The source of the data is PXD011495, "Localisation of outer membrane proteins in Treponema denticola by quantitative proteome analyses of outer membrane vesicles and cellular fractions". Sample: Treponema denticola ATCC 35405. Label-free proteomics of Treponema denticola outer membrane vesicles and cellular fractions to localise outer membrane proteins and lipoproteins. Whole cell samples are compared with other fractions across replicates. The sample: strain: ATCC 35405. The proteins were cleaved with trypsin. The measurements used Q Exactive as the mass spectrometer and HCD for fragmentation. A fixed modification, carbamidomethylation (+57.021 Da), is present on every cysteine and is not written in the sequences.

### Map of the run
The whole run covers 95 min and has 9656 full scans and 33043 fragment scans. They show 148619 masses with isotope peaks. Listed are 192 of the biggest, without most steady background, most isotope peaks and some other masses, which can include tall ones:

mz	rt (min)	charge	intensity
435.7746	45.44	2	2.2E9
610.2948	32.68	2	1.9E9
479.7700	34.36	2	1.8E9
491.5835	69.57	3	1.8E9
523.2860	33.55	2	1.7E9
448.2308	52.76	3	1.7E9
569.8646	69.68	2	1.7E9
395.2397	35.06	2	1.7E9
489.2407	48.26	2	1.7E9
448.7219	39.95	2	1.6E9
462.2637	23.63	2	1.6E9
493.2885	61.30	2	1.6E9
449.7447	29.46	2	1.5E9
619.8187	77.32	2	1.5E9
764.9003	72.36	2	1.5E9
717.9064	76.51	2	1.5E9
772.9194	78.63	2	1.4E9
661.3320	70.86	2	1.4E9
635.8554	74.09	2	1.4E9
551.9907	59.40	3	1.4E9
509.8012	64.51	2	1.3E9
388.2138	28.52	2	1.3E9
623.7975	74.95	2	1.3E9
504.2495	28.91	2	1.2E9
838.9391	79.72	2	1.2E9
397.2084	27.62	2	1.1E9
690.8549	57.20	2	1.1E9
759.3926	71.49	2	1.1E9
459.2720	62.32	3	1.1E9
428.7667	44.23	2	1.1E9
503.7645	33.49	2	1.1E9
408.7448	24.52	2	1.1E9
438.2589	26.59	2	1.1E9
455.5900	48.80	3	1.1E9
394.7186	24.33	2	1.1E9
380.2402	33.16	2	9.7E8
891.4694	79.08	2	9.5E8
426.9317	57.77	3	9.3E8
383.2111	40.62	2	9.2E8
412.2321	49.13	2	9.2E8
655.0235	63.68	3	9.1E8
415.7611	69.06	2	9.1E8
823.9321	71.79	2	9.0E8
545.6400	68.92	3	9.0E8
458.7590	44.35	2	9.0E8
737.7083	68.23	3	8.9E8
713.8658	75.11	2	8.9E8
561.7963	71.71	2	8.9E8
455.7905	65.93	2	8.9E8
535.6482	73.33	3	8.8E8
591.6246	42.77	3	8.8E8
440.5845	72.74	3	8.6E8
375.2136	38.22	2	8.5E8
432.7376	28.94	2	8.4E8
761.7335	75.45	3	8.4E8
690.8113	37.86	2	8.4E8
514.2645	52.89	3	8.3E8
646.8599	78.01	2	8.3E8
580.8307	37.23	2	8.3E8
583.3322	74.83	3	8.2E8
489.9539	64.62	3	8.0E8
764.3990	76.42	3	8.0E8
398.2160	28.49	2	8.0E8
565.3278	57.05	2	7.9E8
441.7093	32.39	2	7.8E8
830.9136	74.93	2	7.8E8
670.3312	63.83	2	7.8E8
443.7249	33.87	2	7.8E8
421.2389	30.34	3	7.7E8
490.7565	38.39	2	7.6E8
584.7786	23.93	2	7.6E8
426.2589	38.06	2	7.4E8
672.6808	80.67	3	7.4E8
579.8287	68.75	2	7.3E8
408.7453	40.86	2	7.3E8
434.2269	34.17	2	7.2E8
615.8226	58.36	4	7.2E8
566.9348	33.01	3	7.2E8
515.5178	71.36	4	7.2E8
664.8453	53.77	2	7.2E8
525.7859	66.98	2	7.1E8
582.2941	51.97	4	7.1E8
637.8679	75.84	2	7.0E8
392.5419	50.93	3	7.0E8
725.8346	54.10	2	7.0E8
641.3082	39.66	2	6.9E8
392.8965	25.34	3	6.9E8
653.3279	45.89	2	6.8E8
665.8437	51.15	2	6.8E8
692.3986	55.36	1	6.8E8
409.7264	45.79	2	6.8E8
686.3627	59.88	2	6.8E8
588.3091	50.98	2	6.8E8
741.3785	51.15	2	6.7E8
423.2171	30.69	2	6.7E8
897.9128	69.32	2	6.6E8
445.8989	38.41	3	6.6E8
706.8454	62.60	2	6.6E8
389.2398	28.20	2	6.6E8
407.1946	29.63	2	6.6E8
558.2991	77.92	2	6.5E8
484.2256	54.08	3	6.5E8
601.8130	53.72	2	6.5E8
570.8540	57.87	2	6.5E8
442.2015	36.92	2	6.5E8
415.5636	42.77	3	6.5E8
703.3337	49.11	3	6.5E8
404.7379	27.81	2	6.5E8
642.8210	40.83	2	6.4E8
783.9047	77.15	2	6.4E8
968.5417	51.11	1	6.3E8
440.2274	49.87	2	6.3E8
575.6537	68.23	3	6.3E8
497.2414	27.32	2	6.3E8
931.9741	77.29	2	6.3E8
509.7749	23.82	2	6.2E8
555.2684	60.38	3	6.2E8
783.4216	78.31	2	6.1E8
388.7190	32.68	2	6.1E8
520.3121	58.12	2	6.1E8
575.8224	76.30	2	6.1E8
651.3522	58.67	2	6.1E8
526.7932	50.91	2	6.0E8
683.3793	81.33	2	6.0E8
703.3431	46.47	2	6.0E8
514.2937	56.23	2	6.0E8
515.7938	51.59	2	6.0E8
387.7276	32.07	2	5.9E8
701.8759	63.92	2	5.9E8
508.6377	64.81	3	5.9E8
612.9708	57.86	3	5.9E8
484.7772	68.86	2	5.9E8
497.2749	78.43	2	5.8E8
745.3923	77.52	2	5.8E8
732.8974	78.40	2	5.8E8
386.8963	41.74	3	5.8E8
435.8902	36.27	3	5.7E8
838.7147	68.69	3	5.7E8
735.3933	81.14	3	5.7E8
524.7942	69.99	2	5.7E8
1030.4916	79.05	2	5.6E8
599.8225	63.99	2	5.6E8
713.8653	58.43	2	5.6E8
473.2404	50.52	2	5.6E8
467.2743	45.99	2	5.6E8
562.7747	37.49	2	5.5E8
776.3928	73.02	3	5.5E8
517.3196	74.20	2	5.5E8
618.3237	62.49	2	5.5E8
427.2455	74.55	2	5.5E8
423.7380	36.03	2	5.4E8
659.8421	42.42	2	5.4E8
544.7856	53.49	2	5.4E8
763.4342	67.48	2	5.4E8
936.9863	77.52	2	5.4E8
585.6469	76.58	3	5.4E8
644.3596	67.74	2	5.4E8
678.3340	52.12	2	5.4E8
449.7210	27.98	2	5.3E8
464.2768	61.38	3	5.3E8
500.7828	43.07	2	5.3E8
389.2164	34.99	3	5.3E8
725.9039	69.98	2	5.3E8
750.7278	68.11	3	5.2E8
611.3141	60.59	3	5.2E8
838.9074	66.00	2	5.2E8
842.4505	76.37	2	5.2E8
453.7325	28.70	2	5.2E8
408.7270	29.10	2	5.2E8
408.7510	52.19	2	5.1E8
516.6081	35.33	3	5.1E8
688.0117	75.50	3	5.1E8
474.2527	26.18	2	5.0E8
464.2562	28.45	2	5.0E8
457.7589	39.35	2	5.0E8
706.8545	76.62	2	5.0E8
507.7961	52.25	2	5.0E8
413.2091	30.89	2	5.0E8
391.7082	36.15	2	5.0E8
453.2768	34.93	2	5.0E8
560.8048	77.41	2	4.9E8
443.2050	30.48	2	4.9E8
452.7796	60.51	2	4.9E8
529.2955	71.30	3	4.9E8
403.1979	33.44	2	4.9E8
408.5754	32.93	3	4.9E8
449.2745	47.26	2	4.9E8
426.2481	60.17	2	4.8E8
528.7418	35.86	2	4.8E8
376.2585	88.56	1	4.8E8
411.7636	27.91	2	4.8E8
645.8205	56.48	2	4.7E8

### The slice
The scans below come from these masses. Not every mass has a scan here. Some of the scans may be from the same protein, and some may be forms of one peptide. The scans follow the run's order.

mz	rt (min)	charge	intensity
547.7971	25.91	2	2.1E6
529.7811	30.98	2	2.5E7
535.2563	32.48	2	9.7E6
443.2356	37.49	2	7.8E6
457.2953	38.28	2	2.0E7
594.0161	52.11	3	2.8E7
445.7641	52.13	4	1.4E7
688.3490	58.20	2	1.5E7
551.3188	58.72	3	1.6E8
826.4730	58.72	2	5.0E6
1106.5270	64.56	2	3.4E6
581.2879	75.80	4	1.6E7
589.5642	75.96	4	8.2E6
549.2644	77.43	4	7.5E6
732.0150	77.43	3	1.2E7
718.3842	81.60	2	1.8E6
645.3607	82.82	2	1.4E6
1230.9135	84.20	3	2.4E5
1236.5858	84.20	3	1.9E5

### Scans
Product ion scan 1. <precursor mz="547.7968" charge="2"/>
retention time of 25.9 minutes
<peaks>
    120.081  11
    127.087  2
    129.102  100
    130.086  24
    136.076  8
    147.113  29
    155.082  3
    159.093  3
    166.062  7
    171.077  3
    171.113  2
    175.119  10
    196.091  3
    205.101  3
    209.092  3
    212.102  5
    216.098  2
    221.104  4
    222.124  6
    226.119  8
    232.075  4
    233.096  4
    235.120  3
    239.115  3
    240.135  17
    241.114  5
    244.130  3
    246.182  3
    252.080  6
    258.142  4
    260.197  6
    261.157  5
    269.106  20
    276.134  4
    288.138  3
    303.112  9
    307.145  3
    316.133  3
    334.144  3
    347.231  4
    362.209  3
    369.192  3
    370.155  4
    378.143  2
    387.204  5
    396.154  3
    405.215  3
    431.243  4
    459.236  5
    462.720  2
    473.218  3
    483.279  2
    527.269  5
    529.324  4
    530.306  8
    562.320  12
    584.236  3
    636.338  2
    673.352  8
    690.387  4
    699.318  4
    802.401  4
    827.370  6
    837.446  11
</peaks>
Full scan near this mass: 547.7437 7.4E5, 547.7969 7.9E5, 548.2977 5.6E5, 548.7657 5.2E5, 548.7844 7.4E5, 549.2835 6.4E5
Potential peptides:
- EKFQGGTSLK: 99%
Labelled peaks:
  120.081 immonium F
  129.102 y1-H2O
  130.086 y1-NH3
  147.113 y1
  216.098 int GGT
  240.135 b2-H2O
  241.114 b2-NH3
  258.142 b2
  260.197 y2
  347.231 y3
  387.204 b3-H2O
  405.215 b3
  431.243 y4-NH3
  483.279 y9++
  562.320 y6
  673.352 y7-NH3
  690.387 y7
  837.446 y8

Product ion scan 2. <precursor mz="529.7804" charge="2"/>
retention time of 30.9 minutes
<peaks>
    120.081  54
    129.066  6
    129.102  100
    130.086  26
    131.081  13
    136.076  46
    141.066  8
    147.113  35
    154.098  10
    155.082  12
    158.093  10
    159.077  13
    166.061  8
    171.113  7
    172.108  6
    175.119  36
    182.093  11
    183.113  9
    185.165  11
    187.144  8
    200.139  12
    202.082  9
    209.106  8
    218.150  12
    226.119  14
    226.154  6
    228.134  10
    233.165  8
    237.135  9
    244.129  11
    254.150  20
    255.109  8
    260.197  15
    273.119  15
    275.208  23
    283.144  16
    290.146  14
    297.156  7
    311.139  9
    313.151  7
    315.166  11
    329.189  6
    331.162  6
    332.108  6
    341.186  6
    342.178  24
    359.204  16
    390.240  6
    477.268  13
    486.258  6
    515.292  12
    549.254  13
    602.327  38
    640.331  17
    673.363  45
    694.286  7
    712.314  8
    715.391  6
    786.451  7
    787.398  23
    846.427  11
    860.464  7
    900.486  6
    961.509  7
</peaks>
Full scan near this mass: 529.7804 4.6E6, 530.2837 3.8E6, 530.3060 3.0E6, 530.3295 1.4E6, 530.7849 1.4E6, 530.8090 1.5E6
Potential peptides:
- GTIFYSDKK: 99%
Labelled peaks:
  120.081 immonium F
  129.102 y1-H2O
  130.086 y1-NH3
  131.081 a2
  136.076 immonium Y
  141.066 b2-H2O
  147.113 y1
  159.077 b2
  254.150 b3-H2O
  275.208 y2
  313.151 int SDK-H2O
  331.162 int SDK
  477.268 y4
  640.331 y5
  787.398 y6
  900.486 y7

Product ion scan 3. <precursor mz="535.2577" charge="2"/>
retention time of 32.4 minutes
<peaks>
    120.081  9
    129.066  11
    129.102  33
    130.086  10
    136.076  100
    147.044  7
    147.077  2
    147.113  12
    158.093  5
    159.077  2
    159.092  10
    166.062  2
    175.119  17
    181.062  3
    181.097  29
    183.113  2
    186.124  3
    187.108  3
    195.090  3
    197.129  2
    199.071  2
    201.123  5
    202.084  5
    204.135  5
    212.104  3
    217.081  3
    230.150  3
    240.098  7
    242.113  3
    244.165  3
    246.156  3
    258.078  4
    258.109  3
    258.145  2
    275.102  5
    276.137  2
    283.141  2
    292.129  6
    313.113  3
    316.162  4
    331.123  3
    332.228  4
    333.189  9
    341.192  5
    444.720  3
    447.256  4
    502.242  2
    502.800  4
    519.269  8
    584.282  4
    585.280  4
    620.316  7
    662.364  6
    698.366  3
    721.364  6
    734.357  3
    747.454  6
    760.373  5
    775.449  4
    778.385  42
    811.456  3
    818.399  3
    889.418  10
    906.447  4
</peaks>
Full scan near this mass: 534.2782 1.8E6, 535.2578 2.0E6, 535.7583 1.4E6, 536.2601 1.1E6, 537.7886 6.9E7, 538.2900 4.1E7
Potential peptides:
- YQGTTWSAR: 99%
Labelled peaks:
  136.076 immonium Y
  158.093 y1-NH3
  159.077 int GT
  159.092 immonium W
  175.119 y1
  246.156 y2
  275.102 b2-NH3
  292.129 b2
  316.162 y3-NH3
  333.189 y3
  444.720 y8-H2O++
  502.242 y4-NH3
  519.269 y4
  620.316 y5
  721.364 y6
  760.373 y7-H2O
  778.385 y7
  889.418 y8-NH3
  906.447 y8

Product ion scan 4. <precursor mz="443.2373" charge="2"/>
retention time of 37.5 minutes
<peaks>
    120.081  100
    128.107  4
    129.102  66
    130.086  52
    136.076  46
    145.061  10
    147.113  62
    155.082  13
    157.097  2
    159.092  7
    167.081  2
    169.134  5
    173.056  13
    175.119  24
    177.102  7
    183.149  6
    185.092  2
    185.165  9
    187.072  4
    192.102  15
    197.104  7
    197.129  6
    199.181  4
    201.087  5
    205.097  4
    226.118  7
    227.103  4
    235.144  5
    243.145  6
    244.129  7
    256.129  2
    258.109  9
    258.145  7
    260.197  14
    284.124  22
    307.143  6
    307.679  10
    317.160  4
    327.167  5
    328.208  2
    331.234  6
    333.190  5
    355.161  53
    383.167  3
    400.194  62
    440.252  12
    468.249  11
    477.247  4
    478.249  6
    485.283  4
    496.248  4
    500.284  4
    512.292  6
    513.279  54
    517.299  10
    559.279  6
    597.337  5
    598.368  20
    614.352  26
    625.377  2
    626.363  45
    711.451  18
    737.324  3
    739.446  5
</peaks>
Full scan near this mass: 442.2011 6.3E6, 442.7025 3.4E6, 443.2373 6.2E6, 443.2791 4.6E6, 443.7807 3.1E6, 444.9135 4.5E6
Potential peptides:
- DGVPGEAIK: 99%
Labelled peaks:
  129.102 y1-H2O
  130.086 y1-NH3
  145.061 a2
  147.113 y1
  173.056 b2
  244.129 a3
  258.109 int GEA
  260.197 y2
  284.124 int PGE
  307.679 y6++
  331.234 y3
  355.161 int PGEA
  468.249 int PGEAI
  517.299 y5
  614.352 y6

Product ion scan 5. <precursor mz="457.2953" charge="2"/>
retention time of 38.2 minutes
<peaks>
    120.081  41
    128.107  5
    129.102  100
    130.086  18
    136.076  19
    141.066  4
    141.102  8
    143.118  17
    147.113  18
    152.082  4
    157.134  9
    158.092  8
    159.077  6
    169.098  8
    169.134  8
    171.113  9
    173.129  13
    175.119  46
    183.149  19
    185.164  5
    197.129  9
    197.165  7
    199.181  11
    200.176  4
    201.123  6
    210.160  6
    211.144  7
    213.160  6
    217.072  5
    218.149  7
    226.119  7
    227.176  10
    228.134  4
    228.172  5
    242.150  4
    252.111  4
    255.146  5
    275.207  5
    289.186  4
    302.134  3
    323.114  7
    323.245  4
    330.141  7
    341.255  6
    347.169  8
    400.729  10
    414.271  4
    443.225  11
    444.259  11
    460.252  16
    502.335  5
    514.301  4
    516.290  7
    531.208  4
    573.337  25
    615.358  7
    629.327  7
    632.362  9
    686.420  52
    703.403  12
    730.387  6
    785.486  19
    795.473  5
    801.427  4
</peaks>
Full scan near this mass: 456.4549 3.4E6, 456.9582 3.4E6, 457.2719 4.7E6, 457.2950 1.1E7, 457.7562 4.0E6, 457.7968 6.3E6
Potential peptides:
- KVIIIGDR: 99%
Labelled peaks:
  158.092 y1-NH3
  175.119 y1
  200.176 a2
  210.160 b2-H2O
  211.144 b2-NH3
  228.172 b2
  275.207 b5-H2O++
  323.245 b3-H2O
  330.141 y3-NH3
  341.255 b3
  347.169 y3
  443.225 y4-NH3
  460.252 y4
  573.337 y5
  686.420 y6
  785.486 y7

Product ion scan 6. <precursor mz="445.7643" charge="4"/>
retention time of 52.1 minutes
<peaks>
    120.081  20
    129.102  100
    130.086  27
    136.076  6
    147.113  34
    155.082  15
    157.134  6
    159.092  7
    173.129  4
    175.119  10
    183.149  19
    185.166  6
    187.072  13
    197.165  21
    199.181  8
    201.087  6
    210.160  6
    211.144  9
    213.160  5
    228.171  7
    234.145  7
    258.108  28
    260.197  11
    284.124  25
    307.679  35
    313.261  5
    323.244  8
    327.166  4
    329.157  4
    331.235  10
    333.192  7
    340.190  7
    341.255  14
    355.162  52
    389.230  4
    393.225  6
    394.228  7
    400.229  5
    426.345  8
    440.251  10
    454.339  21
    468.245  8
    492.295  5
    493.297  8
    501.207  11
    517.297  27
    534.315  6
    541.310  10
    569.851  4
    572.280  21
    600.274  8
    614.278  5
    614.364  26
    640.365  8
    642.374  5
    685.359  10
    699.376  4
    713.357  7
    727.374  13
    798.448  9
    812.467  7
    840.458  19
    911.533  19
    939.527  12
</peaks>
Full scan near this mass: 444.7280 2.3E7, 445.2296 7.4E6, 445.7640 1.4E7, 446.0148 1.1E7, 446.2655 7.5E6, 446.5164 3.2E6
Compared with scan 4, this peptide measures about 894.57 Da heavier. Recurring here: scan 4's y1, y2, y3, y5 and y6++.
Potential peptides:
- KVIIIGDRDGVPGEAIK: 99%
Labelled peaks:
  129.102 y1-H2O
  130.086 y1-NH3
  147.113 y1
  210.160 b2-H2O
  211.144 b2-NH3
  228.171 b2
  258.108 int GEA
  260.197 y2
  284.124 int PGE
  307.679 y6++
  313.261 a3
  323.244 b3-H2O
  329.157 int GDR
  331.235 y3
  341.255 b3
  355.162 int PGEA
  426.345 a4
  454.339 b4
  468.245 int PGEAI
  517.297 y5
  534.315 b10++

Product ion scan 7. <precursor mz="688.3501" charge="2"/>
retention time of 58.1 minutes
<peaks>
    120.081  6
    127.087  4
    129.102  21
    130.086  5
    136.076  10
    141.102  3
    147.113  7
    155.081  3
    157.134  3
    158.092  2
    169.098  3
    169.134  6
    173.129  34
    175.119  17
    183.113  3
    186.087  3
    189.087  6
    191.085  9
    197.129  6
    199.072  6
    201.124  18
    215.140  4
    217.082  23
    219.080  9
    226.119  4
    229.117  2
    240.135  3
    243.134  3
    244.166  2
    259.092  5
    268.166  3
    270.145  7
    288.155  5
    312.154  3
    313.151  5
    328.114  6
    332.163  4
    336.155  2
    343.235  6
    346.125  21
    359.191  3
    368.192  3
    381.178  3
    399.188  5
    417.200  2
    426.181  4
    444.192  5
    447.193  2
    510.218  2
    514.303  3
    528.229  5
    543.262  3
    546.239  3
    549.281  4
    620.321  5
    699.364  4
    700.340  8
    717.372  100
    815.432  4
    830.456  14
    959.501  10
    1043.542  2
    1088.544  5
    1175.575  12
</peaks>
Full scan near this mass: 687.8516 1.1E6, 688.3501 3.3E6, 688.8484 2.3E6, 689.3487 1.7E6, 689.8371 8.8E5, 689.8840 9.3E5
Potential peptides:
- SLSEEIPAGSMVR: 99%
Labelled peaks:
  141.102 int PA-CO
  158.092 y1-NH3
  169.098 int PA
  173.129 a2
  175.119 y1
  183.113 b2-H2O
  189.087 int SE-CO
  191.085 int SM-CO
  199.072 int SE-H2O
  201.124 b2
  215.140 int EI-CO
  217.082 int SE
  219.080 int SM
  226.119 int PAG
  243.134 int EI
  259.092 int EE
  270.145 b3-H2O
  288.155 b3
  313.151 int PAGS
  328.114 int SEE-H2O
  346.125 int SEE
  359.191 y7++
  399.188 b4-H2O
  417.200 b4
  444.192 int PAGSM
  528.229 b5-H2O
  543.262 int PAGSMV
  546.239 b5
  549.281 y5
  620.321 y6
  699.364 y7-H2O
  700.340 y7-NH3
  717.372 y7
  830.456 y8
  959.501 y9
  1088.544 y10
  1175.575 y11

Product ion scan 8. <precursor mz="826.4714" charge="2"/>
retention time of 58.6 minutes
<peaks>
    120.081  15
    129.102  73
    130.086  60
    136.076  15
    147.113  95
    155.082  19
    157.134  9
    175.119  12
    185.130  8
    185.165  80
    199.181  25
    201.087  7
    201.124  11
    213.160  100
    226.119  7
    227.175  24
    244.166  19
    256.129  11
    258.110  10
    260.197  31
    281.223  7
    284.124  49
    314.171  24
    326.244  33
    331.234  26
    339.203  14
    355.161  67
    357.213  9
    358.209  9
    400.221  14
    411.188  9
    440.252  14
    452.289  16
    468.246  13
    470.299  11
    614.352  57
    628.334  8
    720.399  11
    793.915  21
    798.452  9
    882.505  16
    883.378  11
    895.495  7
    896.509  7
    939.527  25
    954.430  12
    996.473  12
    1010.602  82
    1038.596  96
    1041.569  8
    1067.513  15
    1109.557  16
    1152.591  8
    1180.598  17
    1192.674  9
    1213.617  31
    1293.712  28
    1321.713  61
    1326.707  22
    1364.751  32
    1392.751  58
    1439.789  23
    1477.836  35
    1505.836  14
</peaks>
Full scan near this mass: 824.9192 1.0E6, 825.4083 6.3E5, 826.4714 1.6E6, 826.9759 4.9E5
Against scan 6, the neutral mass is about 128.10 Da lighter. Recurring here: that scan's y1, y2 and y3. Moved by the same mass: scan 6's b3 to 213.160 (b2 here), b4 to 326.244 (b3 here).
Potential peptides:
- VIIIGDRDGVPGEAIK: 99%
Labelled peaks:
  129.102 y1-H2O
  130.086 y1-NH3
  147.113 y1
  155.082 int PG
  157.134 int AI-CO
  185.130 int AI
  185.165 a2
  199.181 int II-CO
  201.087 int EA
  213.160 b2
  227.175 int II
  258.110 int GEA
  260.197 y2
  284.124 int PGE
  314.171 int EAI
  326.244 b3
  331.234 y3
  355.161 int PGEA
  468.246 int PGEAI
  614.352 y6
  720.399 y14++
  882.505 b8
  939.527 b9
  1010.602 a10
  1038.596 b10
  1041.569 y10
  1192.674 b12
  1213.617 y12
  1293.712 a13
  1321.713 b13
  1326.707 y13
  1364.751 a14
  1392.751 b14
  1439.789 y14
  1477.836 a15
  1505.836 b15

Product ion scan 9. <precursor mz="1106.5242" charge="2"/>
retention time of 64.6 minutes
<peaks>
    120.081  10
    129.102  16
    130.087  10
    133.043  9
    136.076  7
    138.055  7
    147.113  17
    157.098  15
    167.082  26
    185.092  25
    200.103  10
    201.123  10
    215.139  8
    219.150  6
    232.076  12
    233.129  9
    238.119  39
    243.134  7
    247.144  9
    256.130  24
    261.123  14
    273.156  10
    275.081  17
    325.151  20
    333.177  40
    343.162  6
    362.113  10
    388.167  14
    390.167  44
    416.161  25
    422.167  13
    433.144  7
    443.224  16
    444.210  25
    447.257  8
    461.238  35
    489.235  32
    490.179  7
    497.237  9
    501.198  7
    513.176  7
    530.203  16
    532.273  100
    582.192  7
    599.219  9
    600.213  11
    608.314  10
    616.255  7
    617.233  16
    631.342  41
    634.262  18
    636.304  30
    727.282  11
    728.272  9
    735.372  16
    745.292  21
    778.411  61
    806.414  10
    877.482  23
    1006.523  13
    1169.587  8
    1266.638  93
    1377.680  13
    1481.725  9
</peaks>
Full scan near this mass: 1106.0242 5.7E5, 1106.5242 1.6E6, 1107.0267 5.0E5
Potential peptides:
- LSPSACNSQPYEVFVAQGEK with an M+1 precursor: 95%
Labelled peaks:
  120.081 immonium F
  129.102 y1-H2O
  130.087 y1-NH3
  133.043 immonium C(cam)
  136.076 immonium Y
  147.113 y1
  157.098 int SP-CO
  167.082 int SP-H2O
  185.092 int SP
  200.103 int AQ
  201.123 b2
  219.150 int VF-CO
  232.076 int AC
  233.129 int PY-CO
  238.119 int PSA-H2O
  247.144 int VF
  256.130 int PSA
  261.123 int PY
  275.081 int CN
  333.177 y3
  343.162 int SPSA
  362.113 int CNS
  390.167 int PYE
  416.161 int PSAC
  443.224 y4-H2O
  444.210 y4-NH3
  461.238 y4
  489.235 int PYEV
  530.203 int PSACN
  532.273 y5
  617.233 int PSACNS
  631.342 y6
  636.304 int PYEVF
  735.372 int PYEVFV
  778.411 y7
  877.482 y8
  1006.523 y9
  1169.587 y10
  1266.638 y11
  1377.680 y12-NH3
  1481.725 y13

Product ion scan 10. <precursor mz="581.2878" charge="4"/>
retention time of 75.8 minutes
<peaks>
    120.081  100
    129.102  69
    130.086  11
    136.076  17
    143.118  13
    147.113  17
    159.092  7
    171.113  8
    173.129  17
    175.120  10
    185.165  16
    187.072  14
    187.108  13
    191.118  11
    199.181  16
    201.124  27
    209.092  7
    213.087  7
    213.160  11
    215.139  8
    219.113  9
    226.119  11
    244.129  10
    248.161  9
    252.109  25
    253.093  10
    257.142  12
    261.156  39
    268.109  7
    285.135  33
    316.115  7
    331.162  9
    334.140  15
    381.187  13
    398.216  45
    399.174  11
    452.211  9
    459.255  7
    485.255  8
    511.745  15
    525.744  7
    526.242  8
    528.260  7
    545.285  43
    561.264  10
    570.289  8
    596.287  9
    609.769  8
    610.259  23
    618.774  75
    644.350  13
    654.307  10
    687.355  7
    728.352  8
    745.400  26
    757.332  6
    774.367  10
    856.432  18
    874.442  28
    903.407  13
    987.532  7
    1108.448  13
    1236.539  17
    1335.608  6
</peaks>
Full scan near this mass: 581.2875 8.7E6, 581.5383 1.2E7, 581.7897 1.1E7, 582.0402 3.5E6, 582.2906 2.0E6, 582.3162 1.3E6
Potential peptides:
- KSDKEGEEFADVIETVFHNK: 99%
Labelled peaks:
  120.081 immonium F
  129.102 y1-H2O
  130.086 y1-NH3
  147.113 y1
  173.129 int TV-CO
  185.165 int VI-CO
  187.072 int EG
  191.118 int FA-CO
  201.124 int TV
  213.160 int VI
  219.113 int FA
  244.129 y2-NH3
  252.109 int HN
  257.142 int FH-CO
  261.156 y2
  285.135 int FH
  316.115 int EGE
  331.162 b3
  334.140 int FAD
  381.187 y3-NH3
  398.216 y3
  452.211 b8++
  459.255 b4
  485.255 int TVFH
  525.744 b9++
  526.242 b9++ iso1
  528.260 y4-NH3
  545.285 y4
  561.264 b10++
  570.289 b5-H2O
  609.769 b11-H2O++
  610.259 b11-NH3++
  618.774 b11++
  644.350 y5
  745.400 y6
  757.332 b7-NH3
  774.367 b7
  856.432 y7-H2O
  874.442 y7
  903.407 b8
  987.532 y8
  1236.539 b11
  1335.608 b12

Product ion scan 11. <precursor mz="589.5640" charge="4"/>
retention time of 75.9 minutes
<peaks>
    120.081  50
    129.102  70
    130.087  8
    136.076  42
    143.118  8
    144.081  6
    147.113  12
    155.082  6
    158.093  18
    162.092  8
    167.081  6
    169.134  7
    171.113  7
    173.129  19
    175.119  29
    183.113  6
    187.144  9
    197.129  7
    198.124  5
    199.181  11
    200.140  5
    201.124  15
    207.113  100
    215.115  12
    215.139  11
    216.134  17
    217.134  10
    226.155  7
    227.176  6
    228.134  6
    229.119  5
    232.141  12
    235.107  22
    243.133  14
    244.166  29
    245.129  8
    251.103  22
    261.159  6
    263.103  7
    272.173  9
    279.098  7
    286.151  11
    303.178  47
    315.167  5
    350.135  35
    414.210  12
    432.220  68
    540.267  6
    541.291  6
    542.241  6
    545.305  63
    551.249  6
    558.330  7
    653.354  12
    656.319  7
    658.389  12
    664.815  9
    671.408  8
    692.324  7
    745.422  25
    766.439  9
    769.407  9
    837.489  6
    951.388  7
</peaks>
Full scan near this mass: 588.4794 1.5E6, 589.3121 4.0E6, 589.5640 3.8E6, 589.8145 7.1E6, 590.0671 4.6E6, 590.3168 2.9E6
Potential peptides:
- SFDYSKPVSKEDLISILEAGR with an M+1 precursor: 99%
Labelled peaks:
  120.081 immonium F
  136.076 immonium Y
  158.093 y1-NH3
  169.134 int PV-CO
  173.129 int IS-CO
  175.119 y1
  183.113 int IS-H2O
  197.129 int PV
  198.124 int SK-H2O
  199.181 int LI-CO
  201.124 int IS
  207.113 a2
  215.115 y2-NH3
  215.139 int LE-CO
  216.134 int SK
  226.155 int KP
  227.176 int LI
  229.119 int DL
  232.141 y2
  235.107 b2
  243.133 int LE
  251.103 int YS
  263.103 int FD
  279.098 int DY
  286.151 y3-NH3
  303.178 y3
  350.135 b3
  414.210 y4-H2O
  432.220 y4
  545.305 y5
  658.389 y6
  692.324 b12++
  745.422 y7

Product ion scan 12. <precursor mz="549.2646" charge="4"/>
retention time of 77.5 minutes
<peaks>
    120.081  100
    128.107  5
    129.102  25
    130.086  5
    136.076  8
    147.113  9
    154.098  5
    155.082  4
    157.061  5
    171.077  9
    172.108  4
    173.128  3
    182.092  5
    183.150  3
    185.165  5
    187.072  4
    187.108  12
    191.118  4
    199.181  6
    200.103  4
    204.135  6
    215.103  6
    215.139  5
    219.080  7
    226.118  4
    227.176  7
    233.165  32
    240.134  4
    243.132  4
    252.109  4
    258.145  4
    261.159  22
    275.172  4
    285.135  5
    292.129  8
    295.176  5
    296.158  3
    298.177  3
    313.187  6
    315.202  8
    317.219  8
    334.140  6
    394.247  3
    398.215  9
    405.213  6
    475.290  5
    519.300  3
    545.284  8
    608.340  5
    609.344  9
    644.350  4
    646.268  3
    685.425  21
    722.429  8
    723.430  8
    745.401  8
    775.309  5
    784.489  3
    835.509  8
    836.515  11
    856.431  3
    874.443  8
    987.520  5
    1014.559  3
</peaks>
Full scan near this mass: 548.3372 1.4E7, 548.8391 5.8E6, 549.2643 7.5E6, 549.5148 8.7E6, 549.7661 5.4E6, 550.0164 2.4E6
Relative to scan 10, this peptide measures about 128.09 Da lighter. The peaks in common include scan 10's y1, y2, y3, y4, y5, y6, y7 and y8. Moved by the same mass: that scan's b7 to 646.268 (b6 here), b8 to 775.309 (b7 here).
Potential peptides:
- SDKEGEEFADVIETVFHNK: 99%
Labelled peaks:
  120.081 immonium F
  129.102 y1-H2O
  130.086 y1-NH3
  147.113 y1
  261.159 y2
  334.140 int FAD
  398.215 y3
  545.284 y4
  644.350 y5
  646.268 b6
  745.401 y6
  775.309 b7
  856.431 y7-H2O
  874.443 y7
  987.520 y8

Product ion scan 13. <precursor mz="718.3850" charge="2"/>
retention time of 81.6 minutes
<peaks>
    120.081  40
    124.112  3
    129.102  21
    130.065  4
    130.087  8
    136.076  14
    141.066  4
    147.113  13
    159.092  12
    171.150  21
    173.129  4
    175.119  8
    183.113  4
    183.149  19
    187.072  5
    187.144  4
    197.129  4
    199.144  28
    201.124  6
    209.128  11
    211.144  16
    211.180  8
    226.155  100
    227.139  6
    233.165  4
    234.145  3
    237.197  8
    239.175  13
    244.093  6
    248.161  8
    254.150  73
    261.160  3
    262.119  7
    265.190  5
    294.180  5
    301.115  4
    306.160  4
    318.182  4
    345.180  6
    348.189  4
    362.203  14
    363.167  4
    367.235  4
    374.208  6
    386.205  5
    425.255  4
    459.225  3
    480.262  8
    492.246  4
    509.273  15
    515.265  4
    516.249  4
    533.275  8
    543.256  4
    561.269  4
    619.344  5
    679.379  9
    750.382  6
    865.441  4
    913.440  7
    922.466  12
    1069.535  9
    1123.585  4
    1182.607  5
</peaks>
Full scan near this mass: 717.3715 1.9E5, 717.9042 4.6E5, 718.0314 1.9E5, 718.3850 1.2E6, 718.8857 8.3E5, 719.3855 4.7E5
Potential peptides: no confident match

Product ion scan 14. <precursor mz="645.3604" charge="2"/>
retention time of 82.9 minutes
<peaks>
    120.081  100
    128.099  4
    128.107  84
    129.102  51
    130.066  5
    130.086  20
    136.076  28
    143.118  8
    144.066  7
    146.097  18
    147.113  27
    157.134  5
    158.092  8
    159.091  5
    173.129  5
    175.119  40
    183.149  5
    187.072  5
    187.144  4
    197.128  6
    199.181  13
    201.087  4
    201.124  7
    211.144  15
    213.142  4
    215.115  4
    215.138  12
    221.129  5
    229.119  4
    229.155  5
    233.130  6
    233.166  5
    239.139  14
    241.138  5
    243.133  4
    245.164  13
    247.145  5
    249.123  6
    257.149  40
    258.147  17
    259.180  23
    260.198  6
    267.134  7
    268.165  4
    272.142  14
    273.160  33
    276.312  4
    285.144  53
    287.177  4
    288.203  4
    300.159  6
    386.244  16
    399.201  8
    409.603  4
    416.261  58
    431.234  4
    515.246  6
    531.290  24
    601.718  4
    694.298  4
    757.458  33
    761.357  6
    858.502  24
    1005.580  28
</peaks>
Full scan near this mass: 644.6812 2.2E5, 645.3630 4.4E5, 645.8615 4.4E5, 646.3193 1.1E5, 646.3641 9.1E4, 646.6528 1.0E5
Potential peptides: no reliable match

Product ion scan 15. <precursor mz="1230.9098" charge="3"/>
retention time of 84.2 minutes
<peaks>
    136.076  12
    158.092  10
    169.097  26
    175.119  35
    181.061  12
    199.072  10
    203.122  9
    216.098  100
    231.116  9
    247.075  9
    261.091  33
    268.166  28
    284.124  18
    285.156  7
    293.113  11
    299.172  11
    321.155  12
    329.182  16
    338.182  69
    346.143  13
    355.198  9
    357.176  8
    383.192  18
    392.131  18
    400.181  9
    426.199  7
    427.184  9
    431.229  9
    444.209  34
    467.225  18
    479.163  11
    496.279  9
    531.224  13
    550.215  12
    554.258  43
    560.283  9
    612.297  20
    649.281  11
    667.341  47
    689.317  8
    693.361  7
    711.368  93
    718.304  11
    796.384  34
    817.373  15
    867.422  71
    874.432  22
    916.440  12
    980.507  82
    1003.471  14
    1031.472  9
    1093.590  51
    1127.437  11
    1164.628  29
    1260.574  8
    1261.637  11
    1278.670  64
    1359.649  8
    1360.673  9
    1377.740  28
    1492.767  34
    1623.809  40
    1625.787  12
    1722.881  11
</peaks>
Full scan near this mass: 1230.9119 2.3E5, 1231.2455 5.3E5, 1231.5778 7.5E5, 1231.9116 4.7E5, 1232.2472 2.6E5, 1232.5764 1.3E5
Potential peptides:
- SQIDPAVYEEQVSMMEMVMDVNAIIAEISEYR: 99%
Labelled peaks:
  136.076 immonium Y
  158.092 y1-NH3
  169.097 int PA
  175.119 y1
  199.072 b2-NH3
  203.122 int MV-CO
  216.098 b2
  231.116 int MV
  247.075 int MD
  261.091 int ME
  268.166 int PAV
  284.124 int DPA
  285.156 int VNA
  293.113 int YE
  299.172 int NAI
  321.155 y2-NH3
  329.182 b3
  338.182 y2
  346.143 int VMD
  357.176 int QID
  383.192 int DPAV
  392.131 int MME
  400.181 int DVNA
  426.199 b4-H2O
  427.184 b4-NH3
  431.229 int PAVY
  444.209 b4
  467.225 y3
  479.163 int SMME
  550.215 int YEEQ
  554.258 y4
  612.297 b6
  667.341 y5
  689.317 int PAVYEE
  693.361 b7-H2O
  711.368 b7
  796.384 y6
  867.422 y7
  874.432 b8
  980.507 y8
  1003.471 b9
  1093.590 y9
  1164.628 y10
  1260.574 b11
  1261.637 y11-NH3
  1278.670 y11
  1359.649 b12
  1377.740 y12
  1492.767 y13
  1623.809 y14
  1722.881 y15

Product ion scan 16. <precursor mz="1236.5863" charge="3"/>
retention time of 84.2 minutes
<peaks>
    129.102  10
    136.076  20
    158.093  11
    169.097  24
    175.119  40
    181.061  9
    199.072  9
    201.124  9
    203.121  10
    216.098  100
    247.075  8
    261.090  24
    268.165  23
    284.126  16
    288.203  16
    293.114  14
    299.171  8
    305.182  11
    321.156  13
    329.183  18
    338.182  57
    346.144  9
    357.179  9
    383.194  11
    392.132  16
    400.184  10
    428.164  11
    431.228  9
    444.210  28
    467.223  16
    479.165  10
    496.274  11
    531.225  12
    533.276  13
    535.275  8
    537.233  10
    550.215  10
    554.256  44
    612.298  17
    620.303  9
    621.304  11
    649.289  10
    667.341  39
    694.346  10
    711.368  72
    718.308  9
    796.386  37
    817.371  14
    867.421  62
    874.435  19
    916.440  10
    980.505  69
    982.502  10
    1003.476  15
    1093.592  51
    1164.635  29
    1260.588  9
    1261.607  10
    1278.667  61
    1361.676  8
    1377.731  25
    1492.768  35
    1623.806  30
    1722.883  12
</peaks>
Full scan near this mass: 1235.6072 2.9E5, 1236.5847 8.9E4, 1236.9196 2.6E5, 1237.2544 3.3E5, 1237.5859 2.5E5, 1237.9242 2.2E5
Potential peptides:
- SQIDPAVYEEQVSMMEM[Oxidation]VMDVNAIIAEISEYR with an M+1 precursor: 35%
- SQIDPAVYEEQVSM[Oxidation]MEMVMDVNAIIAEISEYR with an M+1 precursor: 25%
- SQIDPAVYEEQVSMM[Oxidation]EMVMDVNAIIAEISEYR with an M+1 precursor: 25%
Too few site-determining ions to place the modification firmly.
Labelled peaks, assuming the first:
  136.076 immonium Y
  158.093 y1-NH3
  169.097 int PA
  175.119 y1
  199.072 b2-NH3
  201.124 int IS
  216.098 b2
  247.075 int MD
  261.090 int ME
  268.165 int PAV
  284.126 int DPA
  293.114 int YE
  299.171 int NAI
  321.156 y2-NH3
  329.183 b3
  338.182 y2
  346.144 int VMD
  357.179 int QID
  383.194 int DPAV
  392.132 int MME
  400.184 int DVNA
  431.228 int PAVY
  444.210 b4
  467.223 y3
  479.165 int SMME
  537.233 y4-NH3
  550.215 int YEEQ
  554.256 y4
  612.298 b6
  667.341 y5
  694.346 b7-NH3
  711.368 b7
  796.386 y6
  867.421 y7
  874.435 b8
  980.505 y8
  1003.476 b9
  1093.592 y9
  1164.635 y10
  1260.588 b11
  1278.667 y11
  1377.731 y12
  1492.768 y13
  1623.806 y14
  1722.883 y15

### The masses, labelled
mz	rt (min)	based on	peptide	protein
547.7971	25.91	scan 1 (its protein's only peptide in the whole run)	EKFQGGTSLK	BppU N-terminal domain-containing protein (Q73NK4) (rests on one peptide)
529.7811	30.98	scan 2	GTIFYSDKK	Membrane protein, putative (Q73MK3)
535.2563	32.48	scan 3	YQGTTWSAR	Membrane protein, putative (Q73MK3)
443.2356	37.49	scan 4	DGVPGEAIK	grdA
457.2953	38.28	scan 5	KVIIIGDR	grdA
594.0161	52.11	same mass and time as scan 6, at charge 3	KVIIIGDRDGVPGEAIK	grdA
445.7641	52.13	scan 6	KVIIIGDRDGVPGEAIK	grdA
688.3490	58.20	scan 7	SLSEEIPAGSMVR	Membrane protein, putative (Q73MK3)
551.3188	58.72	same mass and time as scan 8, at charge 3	VIIIGDRDGVPGEAIK	grdA
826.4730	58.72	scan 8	VIIIGDRDGVPGEAIK	grdA
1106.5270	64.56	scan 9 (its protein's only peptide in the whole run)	LSPSACNSQPYEVFVAQGEK with an M+1 precursor	Nitroreductase family protein (Q73MZ3) (rests on one peptide)
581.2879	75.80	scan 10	KSDKEGEEFADVIETVFHNK	Membrane protein, putative (Q73MK3)
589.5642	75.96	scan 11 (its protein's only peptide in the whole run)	SFDYSKPVSKEDLISILEAGR with an M+1 precursor	Nitroreductase family protein (Q73MZ3) (rests on one peptide)
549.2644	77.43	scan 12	SDKEGEEFADVIETVFHNK	Membrane protein, putative (Q73MK3)
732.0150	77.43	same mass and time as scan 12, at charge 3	SDKEGEEFADVIETVFHNK	Membrane protein, putative (Q73MK3)
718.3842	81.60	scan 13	no label	-
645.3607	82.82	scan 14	no label	-
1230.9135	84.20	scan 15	SQIDPAVYEEQVSMMEMVMDVNAIIAEISEYR	grdA
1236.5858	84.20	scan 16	SQIDPAVYEEQVSMMEM[Oxidation]VMDVNAIIAEISEYR with an M+1 precursor (site uncertain)	grdA

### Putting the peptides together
- Scans 2, 3, 7, 10 and 12: 5 peptides of Membrane protein, putative (TDE_1505, Q73MK3). These scans cover residues 77-104 and 110-131 of its 147 residues.
- Scans 4, 5, 6, 8, 15 and 16: 5 peptides of Glycine/sarcosine/betaine reductase complex component A (grdA, Q73PQ2). These scans cover residues 8-24 and 119-150 of its 157 residues.
- Scans 9 and 11: 2 peptides of Nitroreductase family protein (TDE_1363, Q73MZ3). These scans cover residues 9-49 of its 169 residues.